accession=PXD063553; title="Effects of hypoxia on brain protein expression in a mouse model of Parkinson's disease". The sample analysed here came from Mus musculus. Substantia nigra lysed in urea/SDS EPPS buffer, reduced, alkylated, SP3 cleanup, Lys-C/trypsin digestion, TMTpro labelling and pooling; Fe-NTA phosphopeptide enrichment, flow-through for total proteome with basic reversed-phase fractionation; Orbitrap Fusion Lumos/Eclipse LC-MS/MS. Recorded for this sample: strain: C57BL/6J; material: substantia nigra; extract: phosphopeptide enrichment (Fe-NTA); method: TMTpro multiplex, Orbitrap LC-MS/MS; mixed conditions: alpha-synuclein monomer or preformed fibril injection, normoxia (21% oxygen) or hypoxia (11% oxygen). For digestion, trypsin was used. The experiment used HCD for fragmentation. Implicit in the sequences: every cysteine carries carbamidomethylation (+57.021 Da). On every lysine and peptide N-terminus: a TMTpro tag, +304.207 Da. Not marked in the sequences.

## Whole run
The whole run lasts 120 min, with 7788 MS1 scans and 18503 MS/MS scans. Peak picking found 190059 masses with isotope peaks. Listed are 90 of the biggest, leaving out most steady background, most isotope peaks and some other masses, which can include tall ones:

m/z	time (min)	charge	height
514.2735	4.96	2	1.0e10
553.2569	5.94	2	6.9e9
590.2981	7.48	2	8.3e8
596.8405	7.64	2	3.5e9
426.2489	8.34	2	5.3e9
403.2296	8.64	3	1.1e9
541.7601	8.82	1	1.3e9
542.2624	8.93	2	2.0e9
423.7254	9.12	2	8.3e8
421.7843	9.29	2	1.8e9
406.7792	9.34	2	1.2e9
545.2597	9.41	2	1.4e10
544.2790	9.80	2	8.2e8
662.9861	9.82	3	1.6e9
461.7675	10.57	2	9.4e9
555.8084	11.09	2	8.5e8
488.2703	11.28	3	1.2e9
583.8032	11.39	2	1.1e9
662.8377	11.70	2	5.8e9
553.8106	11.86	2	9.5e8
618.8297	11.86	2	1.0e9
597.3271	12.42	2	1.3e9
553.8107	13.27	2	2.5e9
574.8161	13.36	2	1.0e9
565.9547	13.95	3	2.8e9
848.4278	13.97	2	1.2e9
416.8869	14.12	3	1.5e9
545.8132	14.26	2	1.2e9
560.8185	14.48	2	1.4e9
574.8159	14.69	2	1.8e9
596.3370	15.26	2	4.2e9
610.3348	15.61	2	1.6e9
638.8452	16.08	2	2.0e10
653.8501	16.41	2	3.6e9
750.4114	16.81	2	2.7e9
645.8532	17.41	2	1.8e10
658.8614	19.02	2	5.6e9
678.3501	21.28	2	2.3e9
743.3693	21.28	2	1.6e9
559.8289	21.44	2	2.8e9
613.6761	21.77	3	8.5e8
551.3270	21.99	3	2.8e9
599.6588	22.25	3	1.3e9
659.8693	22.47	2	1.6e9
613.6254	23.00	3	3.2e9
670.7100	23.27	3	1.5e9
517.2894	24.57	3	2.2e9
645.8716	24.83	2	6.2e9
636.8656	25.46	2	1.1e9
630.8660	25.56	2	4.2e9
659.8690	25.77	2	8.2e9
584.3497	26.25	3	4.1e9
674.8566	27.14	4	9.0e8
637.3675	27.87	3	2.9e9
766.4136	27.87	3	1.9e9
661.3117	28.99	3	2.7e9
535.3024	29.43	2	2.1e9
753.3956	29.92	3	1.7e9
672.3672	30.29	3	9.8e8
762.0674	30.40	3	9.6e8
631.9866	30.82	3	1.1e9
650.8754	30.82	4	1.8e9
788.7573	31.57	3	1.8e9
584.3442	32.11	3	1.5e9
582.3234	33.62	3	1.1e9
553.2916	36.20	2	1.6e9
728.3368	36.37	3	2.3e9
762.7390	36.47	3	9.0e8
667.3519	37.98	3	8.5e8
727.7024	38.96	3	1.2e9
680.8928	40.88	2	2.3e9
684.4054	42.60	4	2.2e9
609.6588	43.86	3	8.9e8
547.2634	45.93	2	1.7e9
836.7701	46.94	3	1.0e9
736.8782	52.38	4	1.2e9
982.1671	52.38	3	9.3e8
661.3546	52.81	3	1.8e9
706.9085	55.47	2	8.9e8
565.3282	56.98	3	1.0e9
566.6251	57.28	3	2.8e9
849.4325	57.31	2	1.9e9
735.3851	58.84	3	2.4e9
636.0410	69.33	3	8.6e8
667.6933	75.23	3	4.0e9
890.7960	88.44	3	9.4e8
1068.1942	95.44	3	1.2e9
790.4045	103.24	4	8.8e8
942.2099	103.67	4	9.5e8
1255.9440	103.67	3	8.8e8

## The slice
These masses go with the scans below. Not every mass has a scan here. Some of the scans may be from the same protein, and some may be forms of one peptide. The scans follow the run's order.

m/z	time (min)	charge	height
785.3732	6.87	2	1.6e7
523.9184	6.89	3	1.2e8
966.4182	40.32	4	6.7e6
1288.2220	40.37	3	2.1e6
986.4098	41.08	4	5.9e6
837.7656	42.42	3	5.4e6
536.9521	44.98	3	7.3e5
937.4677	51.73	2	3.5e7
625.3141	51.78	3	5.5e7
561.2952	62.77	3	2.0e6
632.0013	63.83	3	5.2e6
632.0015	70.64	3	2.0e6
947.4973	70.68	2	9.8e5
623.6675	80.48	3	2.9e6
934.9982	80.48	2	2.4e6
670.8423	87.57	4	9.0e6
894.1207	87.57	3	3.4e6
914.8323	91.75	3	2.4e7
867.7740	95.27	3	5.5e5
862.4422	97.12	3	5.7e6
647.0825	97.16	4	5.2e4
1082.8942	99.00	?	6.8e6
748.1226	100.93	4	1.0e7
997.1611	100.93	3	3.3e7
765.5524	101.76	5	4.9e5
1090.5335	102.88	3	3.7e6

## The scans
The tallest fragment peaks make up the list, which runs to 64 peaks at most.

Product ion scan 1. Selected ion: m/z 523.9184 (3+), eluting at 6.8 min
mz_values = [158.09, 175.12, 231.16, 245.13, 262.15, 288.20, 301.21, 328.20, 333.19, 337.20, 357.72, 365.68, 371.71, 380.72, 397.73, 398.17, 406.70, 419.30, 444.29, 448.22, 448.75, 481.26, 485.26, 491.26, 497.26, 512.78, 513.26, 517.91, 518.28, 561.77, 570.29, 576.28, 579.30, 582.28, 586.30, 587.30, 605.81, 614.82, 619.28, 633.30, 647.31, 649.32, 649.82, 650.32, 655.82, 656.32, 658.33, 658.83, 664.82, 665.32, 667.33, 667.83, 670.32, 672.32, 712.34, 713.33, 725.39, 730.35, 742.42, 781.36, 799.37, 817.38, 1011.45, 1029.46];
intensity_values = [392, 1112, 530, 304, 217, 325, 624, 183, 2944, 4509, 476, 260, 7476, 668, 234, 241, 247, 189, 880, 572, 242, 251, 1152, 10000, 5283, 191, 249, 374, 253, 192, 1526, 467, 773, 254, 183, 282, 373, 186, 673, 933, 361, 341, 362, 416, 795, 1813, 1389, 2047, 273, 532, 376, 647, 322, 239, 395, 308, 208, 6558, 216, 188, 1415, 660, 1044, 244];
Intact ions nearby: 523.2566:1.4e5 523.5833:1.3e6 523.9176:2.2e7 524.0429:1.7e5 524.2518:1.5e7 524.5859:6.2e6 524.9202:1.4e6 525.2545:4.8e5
What it could be:
  RPDS[Phospho]PGQDASR, 99%
Protein: APC membrane recruitment protein 2 (Amer2, Q8CCJ4)
Fragment matches: y1 at 175.12 | y2 at 262.15 | y3 at 333.19 | y4 at 448.22 | y5 at 576.28 | y6 at 633.30 | y7 at 730.35 | y7²⁺ at 365.68 | b1²⁺ at 231.16 | b3²⁺ at 337.20 | b7²⁺ at 561.77 | b8²⁺ at 619.28 | y1-NH3 at 158.09 | y2-NH3 at 245.13 | y7-H2O at 712.34 | y7-NH3 at 713.33 | y8-H3PO4 at 799.37 | y10-H3PO4 at 1011.45 | b3-H2O²⁺ at 328.20 | b4-H3PO4 at 742.42 | b4-H3PO4²⁺ at 371.71 | b6-H3PO4²⁺ at 448.75 | b7-H3PO4²⁺ at 512.78 | b8-H3PO4²⁺ at 570.29 | b9-H3PO4²⁺ at 605.81 | b10-H3PO4²⁺ at 649.32 | prec-H3PO4³⁺ at 491.26 | prec-H2O³⁺ at 517.91 | int PGQD at 398.17

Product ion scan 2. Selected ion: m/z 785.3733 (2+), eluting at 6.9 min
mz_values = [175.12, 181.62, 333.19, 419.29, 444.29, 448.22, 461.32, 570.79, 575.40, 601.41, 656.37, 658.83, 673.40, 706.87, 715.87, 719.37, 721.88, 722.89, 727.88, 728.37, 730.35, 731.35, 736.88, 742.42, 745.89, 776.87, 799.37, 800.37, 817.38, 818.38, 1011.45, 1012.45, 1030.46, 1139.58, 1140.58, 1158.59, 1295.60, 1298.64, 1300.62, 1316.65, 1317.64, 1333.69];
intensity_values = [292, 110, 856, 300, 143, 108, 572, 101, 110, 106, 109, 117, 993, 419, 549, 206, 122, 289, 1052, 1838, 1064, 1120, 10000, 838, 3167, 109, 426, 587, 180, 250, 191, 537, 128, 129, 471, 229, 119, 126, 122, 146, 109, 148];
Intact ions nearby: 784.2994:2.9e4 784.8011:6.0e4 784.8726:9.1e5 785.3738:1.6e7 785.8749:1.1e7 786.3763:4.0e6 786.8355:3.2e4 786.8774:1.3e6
The same neutral mass as scan 1, at another charge and at about the same time. Shared peaks include scan 1's y1, y3, y4 and y7.
What it could be:
  RPDS[Phospho]PGQDASR, 99%
Protein: APC membrane recruitment protein 2 (Amer2, Q8CCJ4)
Fragment matches: y1 at 175.12 | y3 at 333.19 | y4 at 448.22 | y7 at 730.35 | b1 at 461.32 | b3 at 673.40 | y8-H3PO4 at 799.37 | y10-H3PO4 at 1011.45 | b3-NH3 at 656.37 | b4-H3PO4 at 742.42 | b8-H3PO4 at 1139.58

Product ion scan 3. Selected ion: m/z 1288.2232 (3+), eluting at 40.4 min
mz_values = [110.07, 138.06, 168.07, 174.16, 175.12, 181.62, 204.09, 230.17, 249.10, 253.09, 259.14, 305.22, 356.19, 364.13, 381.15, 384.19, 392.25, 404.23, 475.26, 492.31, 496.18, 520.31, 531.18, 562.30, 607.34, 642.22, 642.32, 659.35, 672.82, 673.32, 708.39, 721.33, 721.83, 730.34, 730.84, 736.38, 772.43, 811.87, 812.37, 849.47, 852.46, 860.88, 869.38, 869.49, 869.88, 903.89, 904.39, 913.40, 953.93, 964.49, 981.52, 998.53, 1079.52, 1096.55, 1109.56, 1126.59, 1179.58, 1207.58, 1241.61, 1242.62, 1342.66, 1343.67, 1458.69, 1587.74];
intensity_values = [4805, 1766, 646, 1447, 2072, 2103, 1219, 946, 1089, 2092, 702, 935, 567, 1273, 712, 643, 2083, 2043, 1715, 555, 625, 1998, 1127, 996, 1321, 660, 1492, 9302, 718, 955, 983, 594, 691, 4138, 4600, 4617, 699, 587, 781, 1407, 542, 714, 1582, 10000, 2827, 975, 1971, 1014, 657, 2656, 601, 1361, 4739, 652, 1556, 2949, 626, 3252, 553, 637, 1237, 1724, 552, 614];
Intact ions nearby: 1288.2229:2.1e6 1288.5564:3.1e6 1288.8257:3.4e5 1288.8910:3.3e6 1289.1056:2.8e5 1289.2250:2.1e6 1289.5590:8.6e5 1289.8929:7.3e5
What it could be:
  SQSELDDQHDYDS[Phospho]VASDEDTDQEPLPSAGATR, 85%
  SQSELDDQHDYDSVAS[Phospho]DEDTDQEPLPSAGATR, 10%
The peaks do not settle the modification site.
Protein: ARF GTPase-activating protein GIT1 (Git1, Q68FF6)
Fragment matches, assuming the first: y1 at 175.12 | y4 at 404.23 | y5 at 475.26 | y6 at 562.30 | y7 at 659.35 | y8 at 772.43 | y9 at 869.49 | y10 at 998.53 | y11 at 1126.59 | y12 at 1241.61 | y13 at 1342.66 | b1 at 392.25 | b2 at 520.31 | b3 at 607.34 | b4 at 736.38 | b5 at 849.47 | b6 at 964.49 | b7 at 1079.52 | b8 at 1207.58 | b9²⁺ at 672.82 | b10²⁺ at 730.34 | b11²⁺ at 811.87 | b12²⁺ at 869.38 | y2-NH3 at 259.14 | y7-NH3 at 642.32 | y9-NH3 at 852.46 | y11-NH3 at 1109.56 | b10-H2O²⁺ at 721.33 | b13-H3PO4²⁺ at 903.89 | a2 at 492.31 | a4 at 708.39 | a8 at 1179.58 | int HD at 253.09 | int DQH at 381.15 | int PSAGA at 384.19 | int DDQH at 496.18 | int HDYD at 531.18 | immonium H at 110.07 | cleaved tag at 305.22 | b9²⁺ M+1 at 673.32 | b10-H2O²⁺ M+1 at 721.83 | b10²⁺ M+1 at 730.84 | b11²⁺ M+1 at 812.37 | b12²⁺ M+1 at 869.88 | b13-H3PO4²⁺ M+1 at 904.39 | y12 M+1 at 1242.62 | y13 M+1 at 1343.67

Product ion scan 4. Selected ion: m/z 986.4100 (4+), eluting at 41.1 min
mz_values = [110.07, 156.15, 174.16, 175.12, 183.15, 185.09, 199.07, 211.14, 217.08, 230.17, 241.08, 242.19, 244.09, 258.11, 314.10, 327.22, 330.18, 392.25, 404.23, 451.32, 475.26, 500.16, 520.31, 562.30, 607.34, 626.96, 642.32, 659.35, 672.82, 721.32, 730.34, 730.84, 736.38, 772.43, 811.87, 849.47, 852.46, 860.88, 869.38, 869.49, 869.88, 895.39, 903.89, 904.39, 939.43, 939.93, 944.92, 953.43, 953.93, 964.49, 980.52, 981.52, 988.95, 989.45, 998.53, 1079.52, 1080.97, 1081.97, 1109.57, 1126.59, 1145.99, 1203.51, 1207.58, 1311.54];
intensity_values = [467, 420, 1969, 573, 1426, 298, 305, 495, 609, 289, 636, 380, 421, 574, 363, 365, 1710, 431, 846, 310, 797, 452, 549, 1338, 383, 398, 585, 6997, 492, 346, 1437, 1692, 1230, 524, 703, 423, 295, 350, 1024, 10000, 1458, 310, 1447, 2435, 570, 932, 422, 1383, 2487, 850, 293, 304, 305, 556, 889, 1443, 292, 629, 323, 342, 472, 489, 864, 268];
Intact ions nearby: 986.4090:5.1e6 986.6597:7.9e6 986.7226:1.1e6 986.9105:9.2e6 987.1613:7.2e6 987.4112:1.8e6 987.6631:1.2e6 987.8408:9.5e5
Against scan 3, this peptide measures about 79.96 Da heavier. The peaks in common include scan 3's y4, y5, y6, y7, y8, y9, y10 and y11.
What it could be:
  SQSELDDQHDYDS[Phospho]VAS[Phospho]DEDTDQEPLPSAGATR, 65%
  SQSELDDQHDYDS[Phospho]VASDEDT[Phospho]DQEPLPSAGATR, 30%
The peaks do not settle the modification site.
Protein: ARF GTPase-activating protein GIT1 (Git1, Q68FF6)
Fragment matches, assuming the first: y1 at 175.12 | y4 at 404.23 | y5 at 475.26 | y6 at 562.30 | y7 at 659.35 | y7²⁺ at 330.18 | y8 at 772.43 | y9 at 869.49 | y10 at 998.53 | y11 at 1126.59 | b1 at 392.25 | b2 at 520.31 | b3 at 607.34 | b4 at 736.38 | b5 at 849.47 | b6 at 964.49 | b7 at 1079.52 | b8 at 1207.58 | b9²⁺ at 672.82 | b10²⁺ at 730.34 | b11²⁺ at 811.87 | b12²⁺ at 869.38 | y7-NH3 at 642.32 | y9-NH3 at 852.46 | y10-H2O at 980.52 | y11-NH3 at 1109.57 | b13-H3PO4²⁺ at 903.89 | b14-H3PO4²⁺ at 953.43 | b15-H3PO4²⁺ at 988.95 | int PL-CO at 183.15 | int PS at 185.09 | int SE-H2O at 199.07 | int PL at 211.14 | int SE at 217.08 | int DQ at 244.09 | int QE at 258.11 | immonium H at 110.07 | b10²⁺ M+1 at 730.84 | b12²⁺ M+1 at 869.88 | b13-H3PO4²⁺ M+1 at 904.39 | b14-H3PO4²⁺ M+1 at 953.93 | y10-H2O M+1 at 981.52 | b15-H3PO4²⁺ M+1 at 989.45

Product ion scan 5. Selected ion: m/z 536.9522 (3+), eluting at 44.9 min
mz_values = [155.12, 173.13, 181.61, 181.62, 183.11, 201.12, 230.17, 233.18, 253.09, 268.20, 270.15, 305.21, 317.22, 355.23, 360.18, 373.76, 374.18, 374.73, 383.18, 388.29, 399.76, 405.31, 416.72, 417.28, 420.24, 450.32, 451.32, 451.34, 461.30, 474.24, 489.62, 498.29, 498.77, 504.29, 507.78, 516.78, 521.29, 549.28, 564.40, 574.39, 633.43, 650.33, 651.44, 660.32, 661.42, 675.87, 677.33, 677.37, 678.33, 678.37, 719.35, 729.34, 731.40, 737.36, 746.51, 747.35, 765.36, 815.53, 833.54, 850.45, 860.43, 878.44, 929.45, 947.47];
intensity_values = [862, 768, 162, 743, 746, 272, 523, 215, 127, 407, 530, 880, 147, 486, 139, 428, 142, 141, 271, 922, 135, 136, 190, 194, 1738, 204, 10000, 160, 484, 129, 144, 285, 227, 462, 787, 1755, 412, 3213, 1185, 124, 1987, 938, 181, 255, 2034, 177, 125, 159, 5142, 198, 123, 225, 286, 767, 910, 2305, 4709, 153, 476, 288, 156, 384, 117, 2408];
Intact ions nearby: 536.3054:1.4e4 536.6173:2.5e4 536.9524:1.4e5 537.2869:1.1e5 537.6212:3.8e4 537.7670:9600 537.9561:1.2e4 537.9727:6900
What it could be:
  DEESLS[Phospho]LK, 99%
Protein: Multiple PDZ domain protein (Mpdz, Q8VBX6)
Fragment matches: y1 at 451.32 | y2 at 564.40 | y3 at 731.40 | b1 at 420.24 | b2 at 549.28 | b3 at 678.33 | b4 at 765.36 | b5 at 878.44 | y3-H3PO4 at 633.43 | y3-H3PO4²⁺ at 317.22 | y4-H3PO4 at 746.51 | y4-H3PO4²⁺ at 373.76 | y5-H3PO4 at 833.54 | y5-H3PO4²⁺ at 417.28 | b3-H2O at 660.32 | b4-H2O at 747.35 | b5-H2O at 860.43 | b6-H3PO4 at 947.47 | a2 at 521.29 | a3 at 650.33 | a4 at 737.36 | a5 at 850.45 | prec-H3PO4³⁺ at 504.29 | int SL-CO at 173.13 | int SL-H2O at 183.11 | int SL at 201.12 | cleaved tag at 305.21

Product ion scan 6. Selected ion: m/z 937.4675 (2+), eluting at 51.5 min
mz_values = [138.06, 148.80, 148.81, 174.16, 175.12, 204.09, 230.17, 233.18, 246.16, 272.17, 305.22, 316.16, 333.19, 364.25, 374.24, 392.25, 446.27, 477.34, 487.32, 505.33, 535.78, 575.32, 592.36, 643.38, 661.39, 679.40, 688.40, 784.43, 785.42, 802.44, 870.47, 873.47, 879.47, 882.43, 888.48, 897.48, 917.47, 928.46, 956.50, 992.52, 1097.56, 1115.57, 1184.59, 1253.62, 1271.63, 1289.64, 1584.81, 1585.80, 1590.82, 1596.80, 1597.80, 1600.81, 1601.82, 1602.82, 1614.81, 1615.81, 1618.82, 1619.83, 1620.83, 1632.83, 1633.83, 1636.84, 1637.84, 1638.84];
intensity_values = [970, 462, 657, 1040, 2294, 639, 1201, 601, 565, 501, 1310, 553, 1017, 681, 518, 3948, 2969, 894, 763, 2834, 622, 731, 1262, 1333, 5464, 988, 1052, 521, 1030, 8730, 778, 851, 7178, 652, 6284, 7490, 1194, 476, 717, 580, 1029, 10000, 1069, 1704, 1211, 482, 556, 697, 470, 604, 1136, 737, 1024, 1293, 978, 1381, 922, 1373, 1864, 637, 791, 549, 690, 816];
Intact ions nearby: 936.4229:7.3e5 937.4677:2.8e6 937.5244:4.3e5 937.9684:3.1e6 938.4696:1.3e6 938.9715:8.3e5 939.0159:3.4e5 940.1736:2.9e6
What it could be:
  SLSS[Phospho]PTDNLELSAR, 98%
Protein: ARF GTPase-activating protein GIT1 (Git1, Q68FF6)
Fragment matches: y1 at 175.12 | y2 at 246.16 | y3 at 333.19 | y4 at 446.27 | y5 at 575.32 | y6 at 688.40 | y7 at 802.44 | y8 at 917.47 | y10 at 1115.57 | b1 at 392.25 | b2 at 505.33 | b3 at 592.36 | y3-NH3 at 316.16 | y7-H2O at 784.43 | y7-NH3 at 785.42 | y10-H2O at 1097.56 | y11-H3PO4 at 1184.59 | y12-H3PO4 at 1271.63 | b2-H2O at 487.32 | b4-H3PO4 at 661.39 | a1 at 364.25 | a2 at 477.34 | prec-H3PO4²⁺ at 888.48 | prec-H2O²⁺ at 928.46 | cleaved tag at 305.22

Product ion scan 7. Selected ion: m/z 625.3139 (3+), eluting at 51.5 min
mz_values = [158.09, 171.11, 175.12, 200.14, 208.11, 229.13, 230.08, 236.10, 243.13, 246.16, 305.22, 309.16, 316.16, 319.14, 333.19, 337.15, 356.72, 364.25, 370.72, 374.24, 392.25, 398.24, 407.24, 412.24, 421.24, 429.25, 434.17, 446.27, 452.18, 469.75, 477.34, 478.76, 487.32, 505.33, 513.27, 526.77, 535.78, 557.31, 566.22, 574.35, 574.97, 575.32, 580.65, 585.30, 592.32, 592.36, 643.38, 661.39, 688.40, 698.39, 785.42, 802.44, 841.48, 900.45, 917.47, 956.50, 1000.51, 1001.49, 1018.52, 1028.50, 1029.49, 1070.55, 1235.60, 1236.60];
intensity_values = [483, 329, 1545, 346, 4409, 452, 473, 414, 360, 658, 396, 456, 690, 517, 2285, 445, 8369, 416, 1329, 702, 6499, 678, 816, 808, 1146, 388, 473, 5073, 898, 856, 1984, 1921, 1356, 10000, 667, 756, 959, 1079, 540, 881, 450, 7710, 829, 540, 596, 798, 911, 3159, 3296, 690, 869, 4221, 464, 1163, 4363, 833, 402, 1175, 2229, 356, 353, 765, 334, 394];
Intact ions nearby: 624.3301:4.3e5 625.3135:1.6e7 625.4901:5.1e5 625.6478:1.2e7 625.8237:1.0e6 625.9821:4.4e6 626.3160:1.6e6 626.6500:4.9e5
Same neutral mass as scan 6, in a different charge state and at about the same time. The peaks in common include that scan's y1, y2, y3, y4, y5, y6, y7 and y8.
What it could be:
  SLSS[Phospho]PTDNLELSAR, 98%
Protein: ARF GTPase-activating protein GIT1 (Git1, Q68FF6)
Fragment matches: y1 at 175.12 | y2 at 246.16 | y3 at 333.19 | y4 at 446.27 | y5 at 575.32 | y6 at 688.40 | y7 at 802.44 | y8 at 917.47 | y9 at 1018.52 | b1 at 392.25 | b2 at 505.33 | b3 at 592.36 | y1-NH3 at 158.09 | y2-NH3 at 229.13 | y3-NH3 at 316.16 | y4-NH3 at 429.25 | y5-H2O at 557.31 | y7-NH3 at 785.42 | y8-NH3 at 900.45 | y9-H2O at 1000.51 | y9-NH3 at 1001.49 | b2-H2O at 487.32 | b3-H2O at 574.35 | b4-H3PO4 at 661.39 | a1 at 364.25 | a2 at 477.34 | int DN at 230.08 | int LE at 243.13 | cleaved tag at 305.22

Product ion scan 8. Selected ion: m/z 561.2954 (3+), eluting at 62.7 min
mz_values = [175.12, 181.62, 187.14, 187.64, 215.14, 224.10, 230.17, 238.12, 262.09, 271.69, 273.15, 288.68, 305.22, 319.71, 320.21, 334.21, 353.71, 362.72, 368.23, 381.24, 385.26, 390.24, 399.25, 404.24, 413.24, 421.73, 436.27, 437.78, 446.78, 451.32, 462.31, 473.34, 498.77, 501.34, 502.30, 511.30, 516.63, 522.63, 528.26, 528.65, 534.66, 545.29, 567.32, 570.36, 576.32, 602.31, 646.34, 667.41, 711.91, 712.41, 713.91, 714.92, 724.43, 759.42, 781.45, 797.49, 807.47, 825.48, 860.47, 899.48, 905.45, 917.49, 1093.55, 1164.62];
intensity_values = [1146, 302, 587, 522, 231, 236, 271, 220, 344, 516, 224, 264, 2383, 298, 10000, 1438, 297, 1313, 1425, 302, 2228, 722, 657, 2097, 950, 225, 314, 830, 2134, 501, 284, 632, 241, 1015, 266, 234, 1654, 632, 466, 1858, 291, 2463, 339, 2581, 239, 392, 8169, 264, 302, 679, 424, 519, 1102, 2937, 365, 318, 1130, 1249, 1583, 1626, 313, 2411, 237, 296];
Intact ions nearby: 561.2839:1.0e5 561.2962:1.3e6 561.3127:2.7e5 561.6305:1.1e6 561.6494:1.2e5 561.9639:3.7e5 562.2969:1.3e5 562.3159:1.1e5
What it could be:
  PVS[Phospho]PGTITCPLR, 99%
Protein: APC membrane recruitment protein 2 (Amer2, Q8CCJ4)
Fragment matches: y1 at 175.12 | y3 at 385.26 | y4 at 545.29 | y4²⁺ at 273.15 | y5 at 646.34 | y6 at 759.42 | y7 at 860.47 | y8 at 917.49 | b2 at 501.34 | y3-NH3 at 368.23 | y4-NH3 at 528.26 | y7-H2O²⁺ at 421.73 | y8-H2O at 899.48 | y9-H2O²⁺ at 498.77 | b3-H3PO4 at 570.36 | b4-H3PO4 at 667.41 | b5-H3PO4 at 724.43 | b6-H3PO4 at 825.48 | b6-H2O at 905.45 | a2 at 473.34 | int TI-CO at 187.14 | int TI at 215.14 | int TC at 262.09 | cleaved tag at 305.22

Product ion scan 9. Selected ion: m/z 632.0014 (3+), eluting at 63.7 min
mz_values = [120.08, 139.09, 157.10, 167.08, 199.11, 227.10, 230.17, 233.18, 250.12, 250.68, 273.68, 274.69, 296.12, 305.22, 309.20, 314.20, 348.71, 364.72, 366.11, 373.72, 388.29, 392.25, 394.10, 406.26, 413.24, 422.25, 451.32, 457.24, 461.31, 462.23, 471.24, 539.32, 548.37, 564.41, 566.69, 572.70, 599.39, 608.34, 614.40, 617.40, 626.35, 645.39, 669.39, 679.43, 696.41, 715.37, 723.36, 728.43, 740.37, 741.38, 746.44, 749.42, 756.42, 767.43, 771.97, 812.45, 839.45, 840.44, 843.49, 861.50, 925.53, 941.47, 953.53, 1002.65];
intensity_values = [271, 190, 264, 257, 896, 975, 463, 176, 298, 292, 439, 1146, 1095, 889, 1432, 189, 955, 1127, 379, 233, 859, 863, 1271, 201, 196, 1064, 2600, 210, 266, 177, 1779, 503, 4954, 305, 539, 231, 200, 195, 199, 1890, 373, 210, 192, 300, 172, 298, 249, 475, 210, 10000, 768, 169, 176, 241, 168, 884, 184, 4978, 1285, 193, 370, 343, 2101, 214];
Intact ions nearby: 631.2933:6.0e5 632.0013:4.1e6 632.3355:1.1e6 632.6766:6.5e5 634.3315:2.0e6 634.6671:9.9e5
What it could be:
  SFSDVLPES[Phospho]PK, 99%
Protein: GTPase-activating Rap/Ran-GAP domain-like protein 3 (Garnl3, Q3V0G7)
Fragment matches: y1 at 451.32 | y2 at 548.37 | y2²⁺ at 274.69 | y3 at 715.37 | y5 at 941.47 | y5²⁺ at 471.24 | b1 at 392.25 | b2 at 539.32 | b3 at 626.35 | b4 at 741.38 | b5 at 840.44 | b6 at 953.53 | y3-H3PO4 at 617.40 | y3-H3PO4²⁺ at 309.20 | y4-H3PO4 at 746.44 | y4-H3PO4²⁺ at 373.72 | y5-H3PO4 at 843.49 | y5-H3PO4²⁺ at 422.25 | y5-H2O²⁺ at 462.23 | b3-H2O at 608.34 | b4-H2O at 723.36 | a5 at 812.45 | a6 at 925.53 | int PE-CO at 199.11 | int PE at 227.10 | int PES[Phospho] at 394.10 | immonium F at 120.08 | cleaved tag at 305.22

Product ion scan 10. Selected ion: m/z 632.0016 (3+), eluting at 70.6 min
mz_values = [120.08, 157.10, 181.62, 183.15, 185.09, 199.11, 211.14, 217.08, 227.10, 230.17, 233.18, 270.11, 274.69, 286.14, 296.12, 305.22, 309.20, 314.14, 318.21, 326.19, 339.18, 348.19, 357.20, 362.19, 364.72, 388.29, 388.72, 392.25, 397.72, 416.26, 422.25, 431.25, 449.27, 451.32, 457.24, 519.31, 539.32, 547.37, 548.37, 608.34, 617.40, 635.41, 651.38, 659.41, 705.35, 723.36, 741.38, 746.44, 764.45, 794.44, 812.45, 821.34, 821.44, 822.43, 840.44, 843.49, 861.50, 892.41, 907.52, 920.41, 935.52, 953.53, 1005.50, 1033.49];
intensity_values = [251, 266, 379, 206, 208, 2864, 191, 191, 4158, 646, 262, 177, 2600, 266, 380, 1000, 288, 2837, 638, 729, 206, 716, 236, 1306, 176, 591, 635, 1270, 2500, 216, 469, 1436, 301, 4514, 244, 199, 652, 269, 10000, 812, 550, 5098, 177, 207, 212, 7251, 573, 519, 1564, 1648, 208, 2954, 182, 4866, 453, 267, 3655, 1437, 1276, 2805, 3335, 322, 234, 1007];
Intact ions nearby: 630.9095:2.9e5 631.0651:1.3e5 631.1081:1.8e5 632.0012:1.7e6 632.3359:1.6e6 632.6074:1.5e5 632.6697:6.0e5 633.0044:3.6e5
Same precursor as scan 9, but 7 min later. A modification may sit on another residue here, which would move the fragments between the two sites. The peaks in common include that scan's b1, b2, y1, y2 and y2²⁺.
What it could be:
  SFS[Phospho]DVLPESPK, 99%
Protein: GTPase-activating Rap/Ran-GAP domain-like protein 3 (Garnl3, Q3V0G7)
Fragment matches: y1 at 451.32 | y2 at 548.37 | y2²⁺ at 274.69 | y3 at 635.41 | y3²⁺ at 318.21 | y4 at 764.45 | y5 at 861.50 | y5²⁺ at 431.25 | b1 at 392.25 | b2 at 539.32 | b4 at 821.34 | b5 at 920.41 | b6 at 1033.49 | y3-H2O at 617.40 | y3-H2O²⁺ at 309.20 | y4-H2O at 746.44 | y5-H2O at 843.49 | y5-H2O²⁺ at 422.25 | b3-H3PO4 at 608.34 | b4-H3PO4 at 723.36 | b5-H3PO4 at 822.43 | b6-H3PO4 at 935.52 | a5 at 892.41 | a6 at 1005.50 | int SP-CO at 157.10 | int LP-CO at 183.15 | int SP at 185.09 | int PE-CO at 199.11 | int LP at 211.14 | int ES at 217.08 | int PE at 227.10 | int PES-H2O at 296.12 | int PES at 314.14 | immonium F at 120.08 | cleaved tag at 305.22

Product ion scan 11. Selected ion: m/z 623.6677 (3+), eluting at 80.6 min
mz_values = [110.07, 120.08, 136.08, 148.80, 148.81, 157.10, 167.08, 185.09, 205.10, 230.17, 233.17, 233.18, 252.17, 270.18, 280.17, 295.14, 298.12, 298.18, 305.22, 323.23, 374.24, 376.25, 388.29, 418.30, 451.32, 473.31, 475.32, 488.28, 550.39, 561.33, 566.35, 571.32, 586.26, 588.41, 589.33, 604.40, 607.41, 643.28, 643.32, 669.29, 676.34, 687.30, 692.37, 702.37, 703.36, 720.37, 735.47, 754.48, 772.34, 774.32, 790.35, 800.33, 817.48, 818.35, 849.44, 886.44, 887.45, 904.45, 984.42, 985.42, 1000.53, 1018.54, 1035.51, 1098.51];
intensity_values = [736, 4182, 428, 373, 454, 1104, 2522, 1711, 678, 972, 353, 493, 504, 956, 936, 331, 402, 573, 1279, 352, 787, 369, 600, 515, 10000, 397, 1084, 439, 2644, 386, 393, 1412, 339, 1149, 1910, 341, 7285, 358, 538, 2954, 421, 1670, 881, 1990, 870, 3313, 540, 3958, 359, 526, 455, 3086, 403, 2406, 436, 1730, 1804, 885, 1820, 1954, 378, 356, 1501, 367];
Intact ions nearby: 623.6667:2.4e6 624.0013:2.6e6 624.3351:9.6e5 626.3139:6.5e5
What it could be:
  S[Phospho]GGTMPSIFGVK, 99%
Protein: APC membrane recruitment protein 2 (Amer2, Q8CCJ4)
Fragment matches: y1 at 451.32 | y2 at 550.39 | y3 at 607.41 | y4 at 754.48 | b3 at 586.26 | b4 at 687.30 | b5 at 818.35 | b3-H3PO4 at 488.28 | b4-H3PO4 at 589.33 | b4-H2O at 669.29 | b5-H3PO4 at 720.37 | b5-H2O at 800.33 | b7-H3PO4 at 904.45 | b7-H2O at 984.42 | a5 at 790.35 | int GV at 157.10 | int PS-H2O at 167.08 | int PS at 185.09 | int FG at 205.10 | int PSI-H2O at 280.17 | int PSI at 298.18 | immonium F at 120.08 | cleaved tag at 305.22 | b7-H2O M+1 at 985.42

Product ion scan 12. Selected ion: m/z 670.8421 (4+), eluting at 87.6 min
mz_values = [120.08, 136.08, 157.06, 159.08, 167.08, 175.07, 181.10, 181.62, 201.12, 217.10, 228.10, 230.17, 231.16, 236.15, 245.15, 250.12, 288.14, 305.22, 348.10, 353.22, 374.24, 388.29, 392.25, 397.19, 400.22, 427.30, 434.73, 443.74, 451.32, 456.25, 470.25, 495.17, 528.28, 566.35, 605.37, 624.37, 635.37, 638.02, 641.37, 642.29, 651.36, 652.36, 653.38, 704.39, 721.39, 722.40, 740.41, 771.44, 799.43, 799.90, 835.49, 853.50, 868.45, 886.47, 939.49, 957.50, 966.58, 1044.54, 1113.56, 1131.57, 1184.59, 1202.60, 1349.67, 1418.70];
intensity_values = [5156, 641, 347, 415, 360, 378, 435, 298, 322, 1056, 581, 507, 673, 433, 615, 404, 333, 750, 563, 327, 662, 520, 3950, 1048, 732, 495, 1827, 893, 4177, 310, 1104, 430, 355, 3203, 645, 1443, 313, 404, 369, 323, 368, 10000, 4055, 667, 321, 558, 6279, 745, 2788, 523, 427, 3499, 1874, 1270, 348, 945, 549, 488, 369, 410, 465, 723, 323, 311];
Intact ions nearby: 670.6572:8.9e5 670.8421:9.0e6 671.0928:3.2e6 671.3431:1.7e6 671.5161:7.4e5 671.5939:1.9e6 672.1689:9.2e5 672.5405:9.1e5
What it could be:
  SPYFSASSAFS[Phospho]PTILSSDK, 95%
Protein: Kinesin-like protein KIF21A (Kif21a, Q9QXL2)
Fragment matches: y1 at 451.32 | y2 at 566.35 | y3 at 653.38 | y4 at 740.41 | y5 at 853.50 | y6 at 966.58 | b1 at 392.25 | b3 at 652.36 | b4 at 799.43 | b5 at 886.47 | b6 at 957.50 | b7 at 1044.54 | b8 at 1131.57 | b9 at 1202.60 | b10 at 1349.67 | y3-H2O at 635.37 | y4-H2O at 722.40 | y5-H2O at 835.49 | b5-H2O at 868.45 | b6-H2O at 939.49 | b8-H2O at 1113.56 | b9-H2O at 1184.59 | b11-H3PO4 at 1418.70 | a3 at 624.37 | a4 at 771.44 | int SS-H2O at 157.06 | int SA at 159.08 | int SS at 175.07 | int LS at 201.12 | immonium F at 120.08 | immonium Y at 136.08 | cleaved tag at 305.22

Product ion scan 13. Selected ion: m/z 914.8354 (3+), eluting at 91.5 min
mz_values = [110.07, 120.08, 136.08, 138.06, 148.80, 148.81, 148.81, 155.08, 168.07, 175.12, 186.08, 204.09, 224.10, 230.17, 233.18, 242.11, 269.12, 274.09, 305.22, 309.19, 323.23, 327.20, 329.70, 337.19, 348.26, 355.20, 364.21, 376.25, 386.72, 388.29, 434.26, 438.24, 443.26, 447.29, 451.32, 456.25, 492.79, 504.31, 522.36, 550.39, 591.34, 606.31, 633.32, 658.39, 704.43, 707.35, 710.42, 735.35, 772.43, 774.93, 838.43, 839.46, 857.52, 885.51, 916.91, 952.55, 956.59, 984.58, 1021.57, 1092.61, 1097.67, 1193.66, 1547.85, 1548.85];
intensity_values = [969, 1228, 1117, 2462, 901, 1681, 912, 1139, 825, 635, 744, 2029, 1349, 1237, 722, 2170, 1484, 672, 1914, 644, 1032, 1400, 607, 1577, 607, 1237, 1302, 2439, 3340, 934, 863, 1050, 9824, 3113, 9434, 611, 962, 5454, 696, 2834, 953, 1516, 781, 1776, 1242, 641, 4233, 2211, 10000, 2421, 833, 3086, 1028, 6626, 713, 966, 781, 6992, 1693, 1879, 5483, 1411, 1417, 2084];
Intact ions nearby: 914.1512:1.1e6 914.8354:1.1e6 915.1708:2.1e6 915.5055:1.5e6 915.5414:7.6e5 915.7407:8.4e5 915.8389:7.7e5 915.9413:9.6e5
What it could be:
  AAGPGNLVLPGSLTAS[Phospho]LECVK, 99%
Protein: APC membrane recruitment protein 2 (Amer2, Q8CCJ4)
Fragment matches: y1 at 451.32 | y2 at 550.39 | y3 at 710.42 | y4 at 839.46 | y5 at 952.55 | b1 at 376.25 | b2 at 447.29 | b3 at 504.31 | b5 at 658.39 | b6 at 772.43 | b7 at 885.51 | b8 at 984.58 | b9 at 1097.67 | y6-H3PO4 at 1021.57 | y7-H3PO4 at 1092.61 | y8-H3PO4 at 1193.66 | y12-H3PO4 at 1547.85 | a1 at 348.26 | a7 at 857.52 | a8 at 956.59 | int GP at 155.08 | int PGS-H2O at 224.10 | int PGS at 242.11 | int PGN at 269.12 | int NLV at 327.20 | int LPGS at 355.20 | int PGSLT at 456.25 | cleaved tag at 305.22 | y12-H3PO4 M+1 at 1548.85

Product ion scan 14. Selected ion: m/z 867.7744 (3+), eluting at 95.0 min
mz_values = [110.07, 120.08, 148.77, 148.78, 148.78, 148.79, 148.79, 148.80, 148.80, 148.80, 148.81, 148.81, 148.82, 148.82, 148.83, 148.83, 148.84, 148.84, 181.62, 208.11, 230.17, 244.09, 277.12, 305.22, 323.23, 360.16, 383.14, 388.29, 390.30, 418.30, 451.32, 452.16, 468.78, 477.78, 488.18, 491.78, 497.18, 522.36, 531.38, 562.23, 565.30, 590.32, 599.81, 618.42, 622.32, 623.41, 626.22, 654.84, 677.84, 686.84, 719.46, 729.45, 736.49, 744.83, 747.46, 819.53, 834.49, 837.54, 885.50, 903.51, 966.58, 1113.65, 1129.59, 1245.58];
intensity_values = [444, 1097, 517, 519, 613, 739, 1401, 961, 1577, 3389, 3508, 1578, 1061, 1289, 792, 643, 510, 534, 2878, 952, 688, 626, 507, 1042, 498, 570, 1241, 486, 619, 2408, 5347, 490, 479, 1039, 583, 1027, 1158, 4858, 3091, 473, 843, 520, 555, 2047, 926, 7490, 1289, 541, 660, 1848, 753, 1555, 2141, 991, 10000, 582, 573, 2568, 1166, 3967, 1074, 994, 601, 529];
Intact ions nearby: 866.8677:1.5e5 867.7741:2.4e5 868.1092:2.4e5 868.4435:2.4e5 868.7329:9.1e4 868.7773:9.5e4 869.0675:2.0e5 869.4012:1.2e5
What it could be:
  LISESS[Phospho]PM[Oxidation]NEFETLTAK, 98%
Protein: Kinesin-like protein KIF21A (Kif21a, Q9QXL2)
Fragment matches: y1 at 451.32 | y2 at 522.36 | y3 at 623.41 | y4 at 736.49 | y5 at 837.54 | y6 at 966.58 | y7 at 1113.65 | b1 at 418.30 | b2 at 531.38 | b3 at 618.42 | b4 at 747.46 | b5 at 834.49 | b8 at 1245.58 | y4-NH3 at 719.46 | y5-H2O at 819.53 | b4-H2O at 729.45 | b6-H3PO4 at 903.51 | a1 at 390.30 | int NE at 244.09 | int EF at 277.12 | int PM[Oxidation]NE at 488.18 | immonium F at 120.08 | cleaved tag at 305.22

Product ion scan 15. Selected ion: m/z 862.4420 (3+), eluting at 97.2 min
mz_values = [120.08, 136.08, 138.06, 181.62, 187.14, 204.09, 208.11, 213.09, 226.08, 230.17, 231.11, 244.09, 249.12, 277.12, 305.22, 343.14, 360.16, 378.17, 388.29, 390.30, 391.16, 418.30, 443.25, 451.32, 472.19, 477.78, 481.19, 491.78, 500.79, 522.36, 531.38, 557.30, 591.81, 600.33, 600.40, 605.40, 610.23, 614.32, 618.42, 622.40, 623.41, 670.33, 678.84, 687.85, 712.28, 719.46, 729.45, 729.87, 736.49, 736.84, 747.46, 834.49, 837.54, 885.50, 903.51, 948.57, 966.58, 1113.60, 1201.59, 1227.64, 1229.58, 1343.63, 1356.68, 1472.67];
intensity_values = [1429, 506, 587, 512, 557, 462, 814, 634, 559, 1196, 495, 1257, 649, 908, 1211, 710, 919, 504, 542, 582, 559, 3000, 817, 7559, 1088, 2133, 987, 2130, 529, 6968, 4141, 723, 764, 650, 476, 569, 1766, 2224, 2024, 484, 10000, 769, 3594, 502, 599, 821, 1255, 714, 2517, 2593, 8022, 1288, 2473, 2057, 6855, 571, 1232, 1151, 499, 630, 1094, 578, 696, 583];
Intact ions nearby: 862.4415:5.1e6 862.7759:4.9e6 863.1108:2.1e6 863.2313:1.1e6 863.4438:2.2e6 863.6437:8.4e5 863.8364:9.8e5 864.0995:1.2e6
Against scan 14, the neutral mass is about 16.00 Da lighter. The peaks in common include scan 14's b4, b5, y1, y2, y3, y4, y5 and y6. Shifted by that mass: that scan's b8 to 1229.58.
What it could be:
  LISESS[Phospho]PMNEFETLTAK, 99%
Protein: Kinesin-like protein KIF21A (Kif21a, Q9QXL2)
Fragment matches: y1 at 451.32 | y2 at 522.36 | y3 at 623.41 | y4 at 736.49 | y5 at 837.54 | y6 at 966.58 | b1 at 418.30 | b2 at 531.38 | b3 at 618.42 | b4 at 747.46 | b5 at 834.49 | b8 at 1229.58 | b9 at 1343.63 | b10 at 1472.67 | y3-H2O at 605.40 | y4-NH3 at 719.46 | y6-H2O at 948.57 | b3-H2O at 600.40 | b4-H2O at 729.45 | b6-H3PO4 at 903.51 | a1 at 390.30 | a8 at 1201.59 | int NE-H2O at 226.08 | int NE at 244.09 | int EF-CO at 249.12 | int EF at 277.12 | int PMN at 343.14 | int FET-H2O at 360.16 | int FET at 378.17 | int NEF at 391.16 | int PMNE at 472.19 | immonium F at 120.08 | cleaved tag at 305.22

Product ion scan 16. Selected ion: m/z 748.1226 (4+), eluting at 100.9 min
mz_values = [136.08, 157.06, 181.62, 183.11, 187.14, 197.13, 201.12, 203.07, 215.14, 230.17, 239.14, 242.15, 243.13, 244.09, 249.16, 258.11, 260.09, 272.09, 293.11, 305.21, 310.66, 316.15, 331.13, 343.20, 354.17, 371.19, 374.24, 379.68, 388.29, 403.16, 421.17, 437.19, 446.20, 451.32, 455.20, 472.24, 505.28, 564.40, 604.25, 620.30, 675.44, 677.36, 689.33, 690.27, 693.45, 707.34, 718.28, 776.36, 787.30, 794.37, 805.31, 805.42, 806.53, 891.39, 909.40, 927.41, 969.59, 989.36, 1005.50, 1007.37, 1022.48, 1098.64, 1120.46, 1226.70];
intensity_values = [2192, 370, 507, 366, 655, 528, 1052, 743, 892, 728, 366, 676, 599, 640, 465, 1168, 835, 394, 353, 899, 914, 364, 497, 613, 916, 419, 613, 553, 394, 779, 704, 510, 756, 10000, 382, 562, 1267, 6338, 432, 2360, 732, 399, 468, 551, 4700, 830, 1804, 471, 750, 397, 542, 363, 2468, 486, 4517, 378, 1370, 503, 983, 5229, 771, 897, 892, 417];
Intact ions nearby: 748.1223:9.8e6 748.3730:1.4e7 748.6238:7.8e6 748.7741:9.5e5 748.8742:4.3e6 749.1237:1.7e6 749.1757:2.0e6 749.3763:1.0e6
What it could be:
  S[Phospho]MDSSDLSDGAVTLQEYLELK, 99%
Protein: ARF GTPase-activating protein GIT1 (Git1, Q68FF6)
Fragment matches: y1 at 451.32 | y2 at 564.40 | y3 at 693.45 | y4 at 806.53 | y5 at 969.59 | y6 at 1098.64 | y7 at 1226.70 | b3 at 718.28 | b4 at 805.31 | b6 at 1007.37 | b7 at 1120.46 | y3-H2O at 675.44 | b2-H3PO4 at 505.28 | b3-H3PO4 at 620.30 | b4-H3PO4 at 707.34 | b4-H2O at 787.30 | b5-H3PO4 at 794.37 | b6-H3PO4 at 909.40 | b6-H2O at 989.36 | b7-H3PO4 at 1022.48 | int LS-H2O at 183.11 | int TL-CO at 187.14 | int TL-H2O at 197.13 | int LS at 201.12 | int DS at 203.07 | int TL at 215.14 | int LQ at 242.15 | int LE at 243.13 | int DGA at 244.09 | int QE at 258.11 | int SDG at 260.09 | int EY at 293.11 | int SDL at 316.15 | int SDGA at 331.13 | int TLQ at 343.20 | int LQE at 371.19 | int QEY-H2O at 403.16 | int QEY at 421.17 | int TLQE at 472.24 | immonium Y at 136.08 | cleaved tag at 305.21

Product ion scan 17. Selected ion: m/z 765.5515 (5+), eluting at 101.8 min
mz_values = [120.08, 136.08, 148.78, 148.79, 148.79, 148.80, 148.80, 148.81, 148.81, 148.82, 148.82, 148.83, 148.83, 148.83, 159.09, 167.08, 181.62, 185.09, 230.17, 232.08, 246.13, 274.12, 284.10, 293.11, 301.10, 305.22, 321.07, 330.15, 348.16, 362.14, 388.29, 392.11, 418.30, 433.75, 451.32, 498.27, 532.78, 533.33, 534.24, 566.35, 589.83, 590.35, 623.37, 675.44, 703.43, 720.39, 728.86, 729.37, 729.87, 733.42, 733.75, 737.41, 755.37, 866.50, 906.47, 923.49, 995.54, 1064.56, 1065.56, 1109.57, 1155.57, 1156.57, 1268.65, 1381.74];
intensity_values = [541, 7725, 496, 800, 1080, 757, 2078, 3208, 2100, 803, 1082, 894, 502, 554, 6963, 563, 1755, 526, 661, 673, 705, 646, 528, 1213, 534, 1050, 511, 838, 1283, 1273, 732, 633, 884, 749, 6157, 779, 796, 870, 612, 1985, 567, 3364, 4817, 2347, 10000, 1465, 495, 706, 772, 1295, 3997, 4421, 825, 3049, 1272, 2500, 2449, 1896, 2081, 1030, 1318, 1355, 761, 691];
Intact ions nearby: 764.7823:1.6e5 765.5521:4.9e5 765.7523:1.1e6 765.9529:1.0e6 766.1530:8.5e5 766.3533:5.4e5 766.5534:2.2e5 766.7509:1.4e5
What it could be:
  LDGLYECILCACCSTSCPSYWWNGDK, 99%
Protein: Succinate dehydrogenase [ubiquinone] iron-sulfur subunit, mitochondrial (Sdhb, Q9CQA3)
Fragment matches: y1 at 451.32 | y2 at 566.35 | y3 at 623.37 | y4 at 737.41 | y5 at 923.49 | y6 at 1109.57 | y9²⁺ at 728.86 | b1 at 418.30 | b2 at 533.33 | b3 at 590.35 | b4 at 703.43 | b5 at 866.50 | b6 at 995.54 | b7 at 1155.57 | b8 at 1268.65 | b9 at 1381.74 | y4-NH3 at 720.39 | y5-NH3 at 906.47 | a4 at 675.44 | int PS-H2O at 167.08 | int PS at 185.09 | int CA at 232.08 | int CI-CO at 246.13 | int CI at 274.12 | int YE at 293.11 | int CC at 321.07 | int PSY-H2O at 330.15 | int PSY at 348.16 | int CAC at 392.11 | int PSYW at 534.24 | immonium Y at 136.08 | immonium W at 159.09 | cleaved tag at 305.22 | y9²⁺ M+1 at 729.37 | y9²⁺ M+2 at 729.87 | b7 M+1 at 1156.57

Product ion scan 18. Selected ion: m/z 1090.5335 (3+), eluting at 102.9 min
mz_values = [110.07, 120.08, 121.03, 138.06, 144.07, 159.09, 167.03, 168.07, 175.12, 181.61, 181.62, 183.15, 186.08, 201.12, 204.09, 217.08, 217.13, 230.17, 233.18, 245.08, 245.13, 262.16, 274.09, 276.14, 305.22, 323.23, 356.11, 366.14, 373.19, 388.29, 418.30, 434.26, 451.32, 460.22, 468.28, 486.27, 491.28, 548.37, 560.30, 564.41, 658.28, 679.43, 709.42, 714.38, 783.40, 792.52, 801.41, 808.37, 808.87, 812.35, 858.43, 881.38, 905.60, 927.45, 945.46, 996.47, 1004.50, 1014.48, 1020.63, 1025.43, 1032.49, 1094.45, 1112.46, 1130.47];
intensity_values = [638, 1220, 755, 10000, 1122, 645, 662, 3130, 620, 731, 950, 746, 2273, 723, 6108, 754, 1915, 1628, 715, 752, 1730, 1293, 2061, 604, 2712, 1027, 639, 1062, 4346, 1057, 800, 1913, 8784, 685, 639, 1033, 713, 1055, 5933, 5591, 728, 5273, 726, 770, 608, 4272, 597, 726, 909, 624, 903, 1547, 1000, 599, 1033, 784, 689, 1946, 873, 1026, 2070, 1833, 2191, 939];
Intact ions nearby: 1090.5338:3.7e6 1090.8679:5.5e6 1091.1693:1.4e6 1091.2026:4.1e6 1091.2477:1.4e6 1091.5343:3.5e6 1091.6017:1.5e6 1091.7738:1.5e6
What it could be:
  EGS[Phospho]PGSGSSPFQLMASSEEDIIDLK, 99%
Protein: GTPase-activating Rap/Ran-GAP domain-like protein 3 (Garnl3, Q3V0G7)
Fragment matches: y1 at 451.32 | y2 at 564.41 | y3 at 679.43 | y4 at 792.52 | y5 at 905.60 | y6 at 1020.63 | b1 at 434.26 | b2 at 491.28 | b3 at 658.28 | b5 at 812.35 | b9 at 1130.47 | b3-H3PO4 at 560.30 | b5-H3PO4 at 714.38 | b6-H3PO4 at 801.41 | b6-H2O at 881.38 | b7-H3PO4 at 858.43 | b8-H3PO4 at 945.46 | b8-H2O at 1025.43 | b9-H3PO4 at 1032.49 | b9-H2O at 1112.46 | int SE at 217.08 | int PF-CO at 217.13 | int ED at 245.08 | int PF at 245.13 | int FQ at 276.14 | int PFQ at 373.19 | int SPFQ at 460.22 | int PFQL at 486.27 | immonium F at 120.08 | cleaved tag at 305.22

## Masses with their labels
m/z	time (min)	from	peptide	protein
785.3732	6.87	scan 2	RPDS[Phospho]PGQDASR	Amer2
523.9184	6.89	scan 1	RPDS[Phospho]PGQDASR	Amer2
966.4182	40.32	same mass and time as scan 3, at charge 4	SQSELDDQHDYDS[Phospho]VASDEDTDQEPLPSAGATR (site uncertain)	Git1
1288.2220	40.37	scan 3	SQSELDDQHDYDS[Phospho]VASDEDTDQEPLPSAGATR (site uncertain)	Git1
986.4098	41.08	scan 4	SQSELDDQHDYDS[Phospho]VAS[Phospho]DEDTDQEPLPSAGATR (site uncertain)	Git1
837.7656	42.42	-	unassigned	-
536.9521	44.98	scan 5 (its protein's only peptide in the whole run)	DEESLS[Phospho]LK	Mpdz (rests on one peptide)
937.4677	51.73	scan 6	SLSS[Phospho]PTDNLELSAR	Git1
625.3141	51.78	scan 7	SLSS[Phospho]PTDNLELSAR	Git1
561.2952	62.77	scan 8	PVS[Phospho]PGTITCPLR	Amer2
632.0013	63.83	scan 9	SFSDVLPES[Phospho]PK	Garnl3
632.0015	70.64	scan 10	SFS[Phospho]DVLPESPK	Garnl3
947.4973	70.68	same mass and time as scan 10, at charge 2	SFS[Phospho]DVLPESPK	Garnl3
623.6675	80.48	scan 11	S[Phospho]GGTMPSIFGVK	Amer2
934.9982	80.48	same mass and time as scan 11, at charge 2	S[Phospho]GGTMPSIFGVK	Amer2
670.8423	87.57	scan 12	SPYFSASSAFS[Phospho]PTILSSDK	Kif21a
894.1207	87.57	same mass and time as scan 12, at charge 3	SPYFSASSAFS[Phospho]PTILSSDK	Kif21a
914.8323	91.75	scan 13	AAGPGNLVLPGSLTAS[Phospho]LECVK	Amer2
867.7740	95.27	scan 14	LISESS[Phospho]PM[Oxidation]NEFETLTAK	Kif21a
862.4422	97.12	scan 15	LISESS[Phospho]PMNEFETLTAK	Kif21a
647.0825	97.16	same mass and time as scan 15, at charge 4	LISESS[Phospho]PMNEFETLTAK	Kif21a
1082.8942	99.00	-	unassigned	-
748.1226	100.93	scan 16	S[Phospho]MDSSDLSDGAVTLQEYLELK	Git1
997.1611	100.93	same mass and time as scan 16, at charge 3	S[Phospho]MDSSDLSDGAVTLQEYLELK	Git1
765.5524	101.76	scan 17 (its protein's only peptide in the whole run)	LDGLYECILCACCSTSCPSYWWNGDK	Sdhb (rests on one peptide)
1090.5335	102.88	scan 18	EGS[Phospho]PGSGSSPFQLMASSEEDIIDLK	Garnl3

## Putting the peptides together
- Scans 1, 2, 8, 11 and 13: 4 peptides of APC membrane recruitment protein 2 (Amer2, Q8CCJ4). These scans cover residues 71-82, 212-232, 241-251 and 587-598 of its 672 residues.
- Scans 3, 4, 6, 7 and 16: 3 peptides of ARF GTPase-activating protein GIT1 (Git1, Q68FF6). These scans cover residues 368-413 and 419-439 of its 770 residues.
- Scans 9, 10 and 18: 2 peptides of GTPase-activating Rap/Ran-GAP domain-like protein 3 (Garnl3, Q3V0G7). These scans cover residues 447-457 and 1014-1038 of its 1038 residues.
- Scans 12, 14 and 15: 2 peptides of Kinesin-like protein KIF21A (Kif21a, Q9QXL2). These scans cover residues 253-269 and 514-532 of its 1672 residues.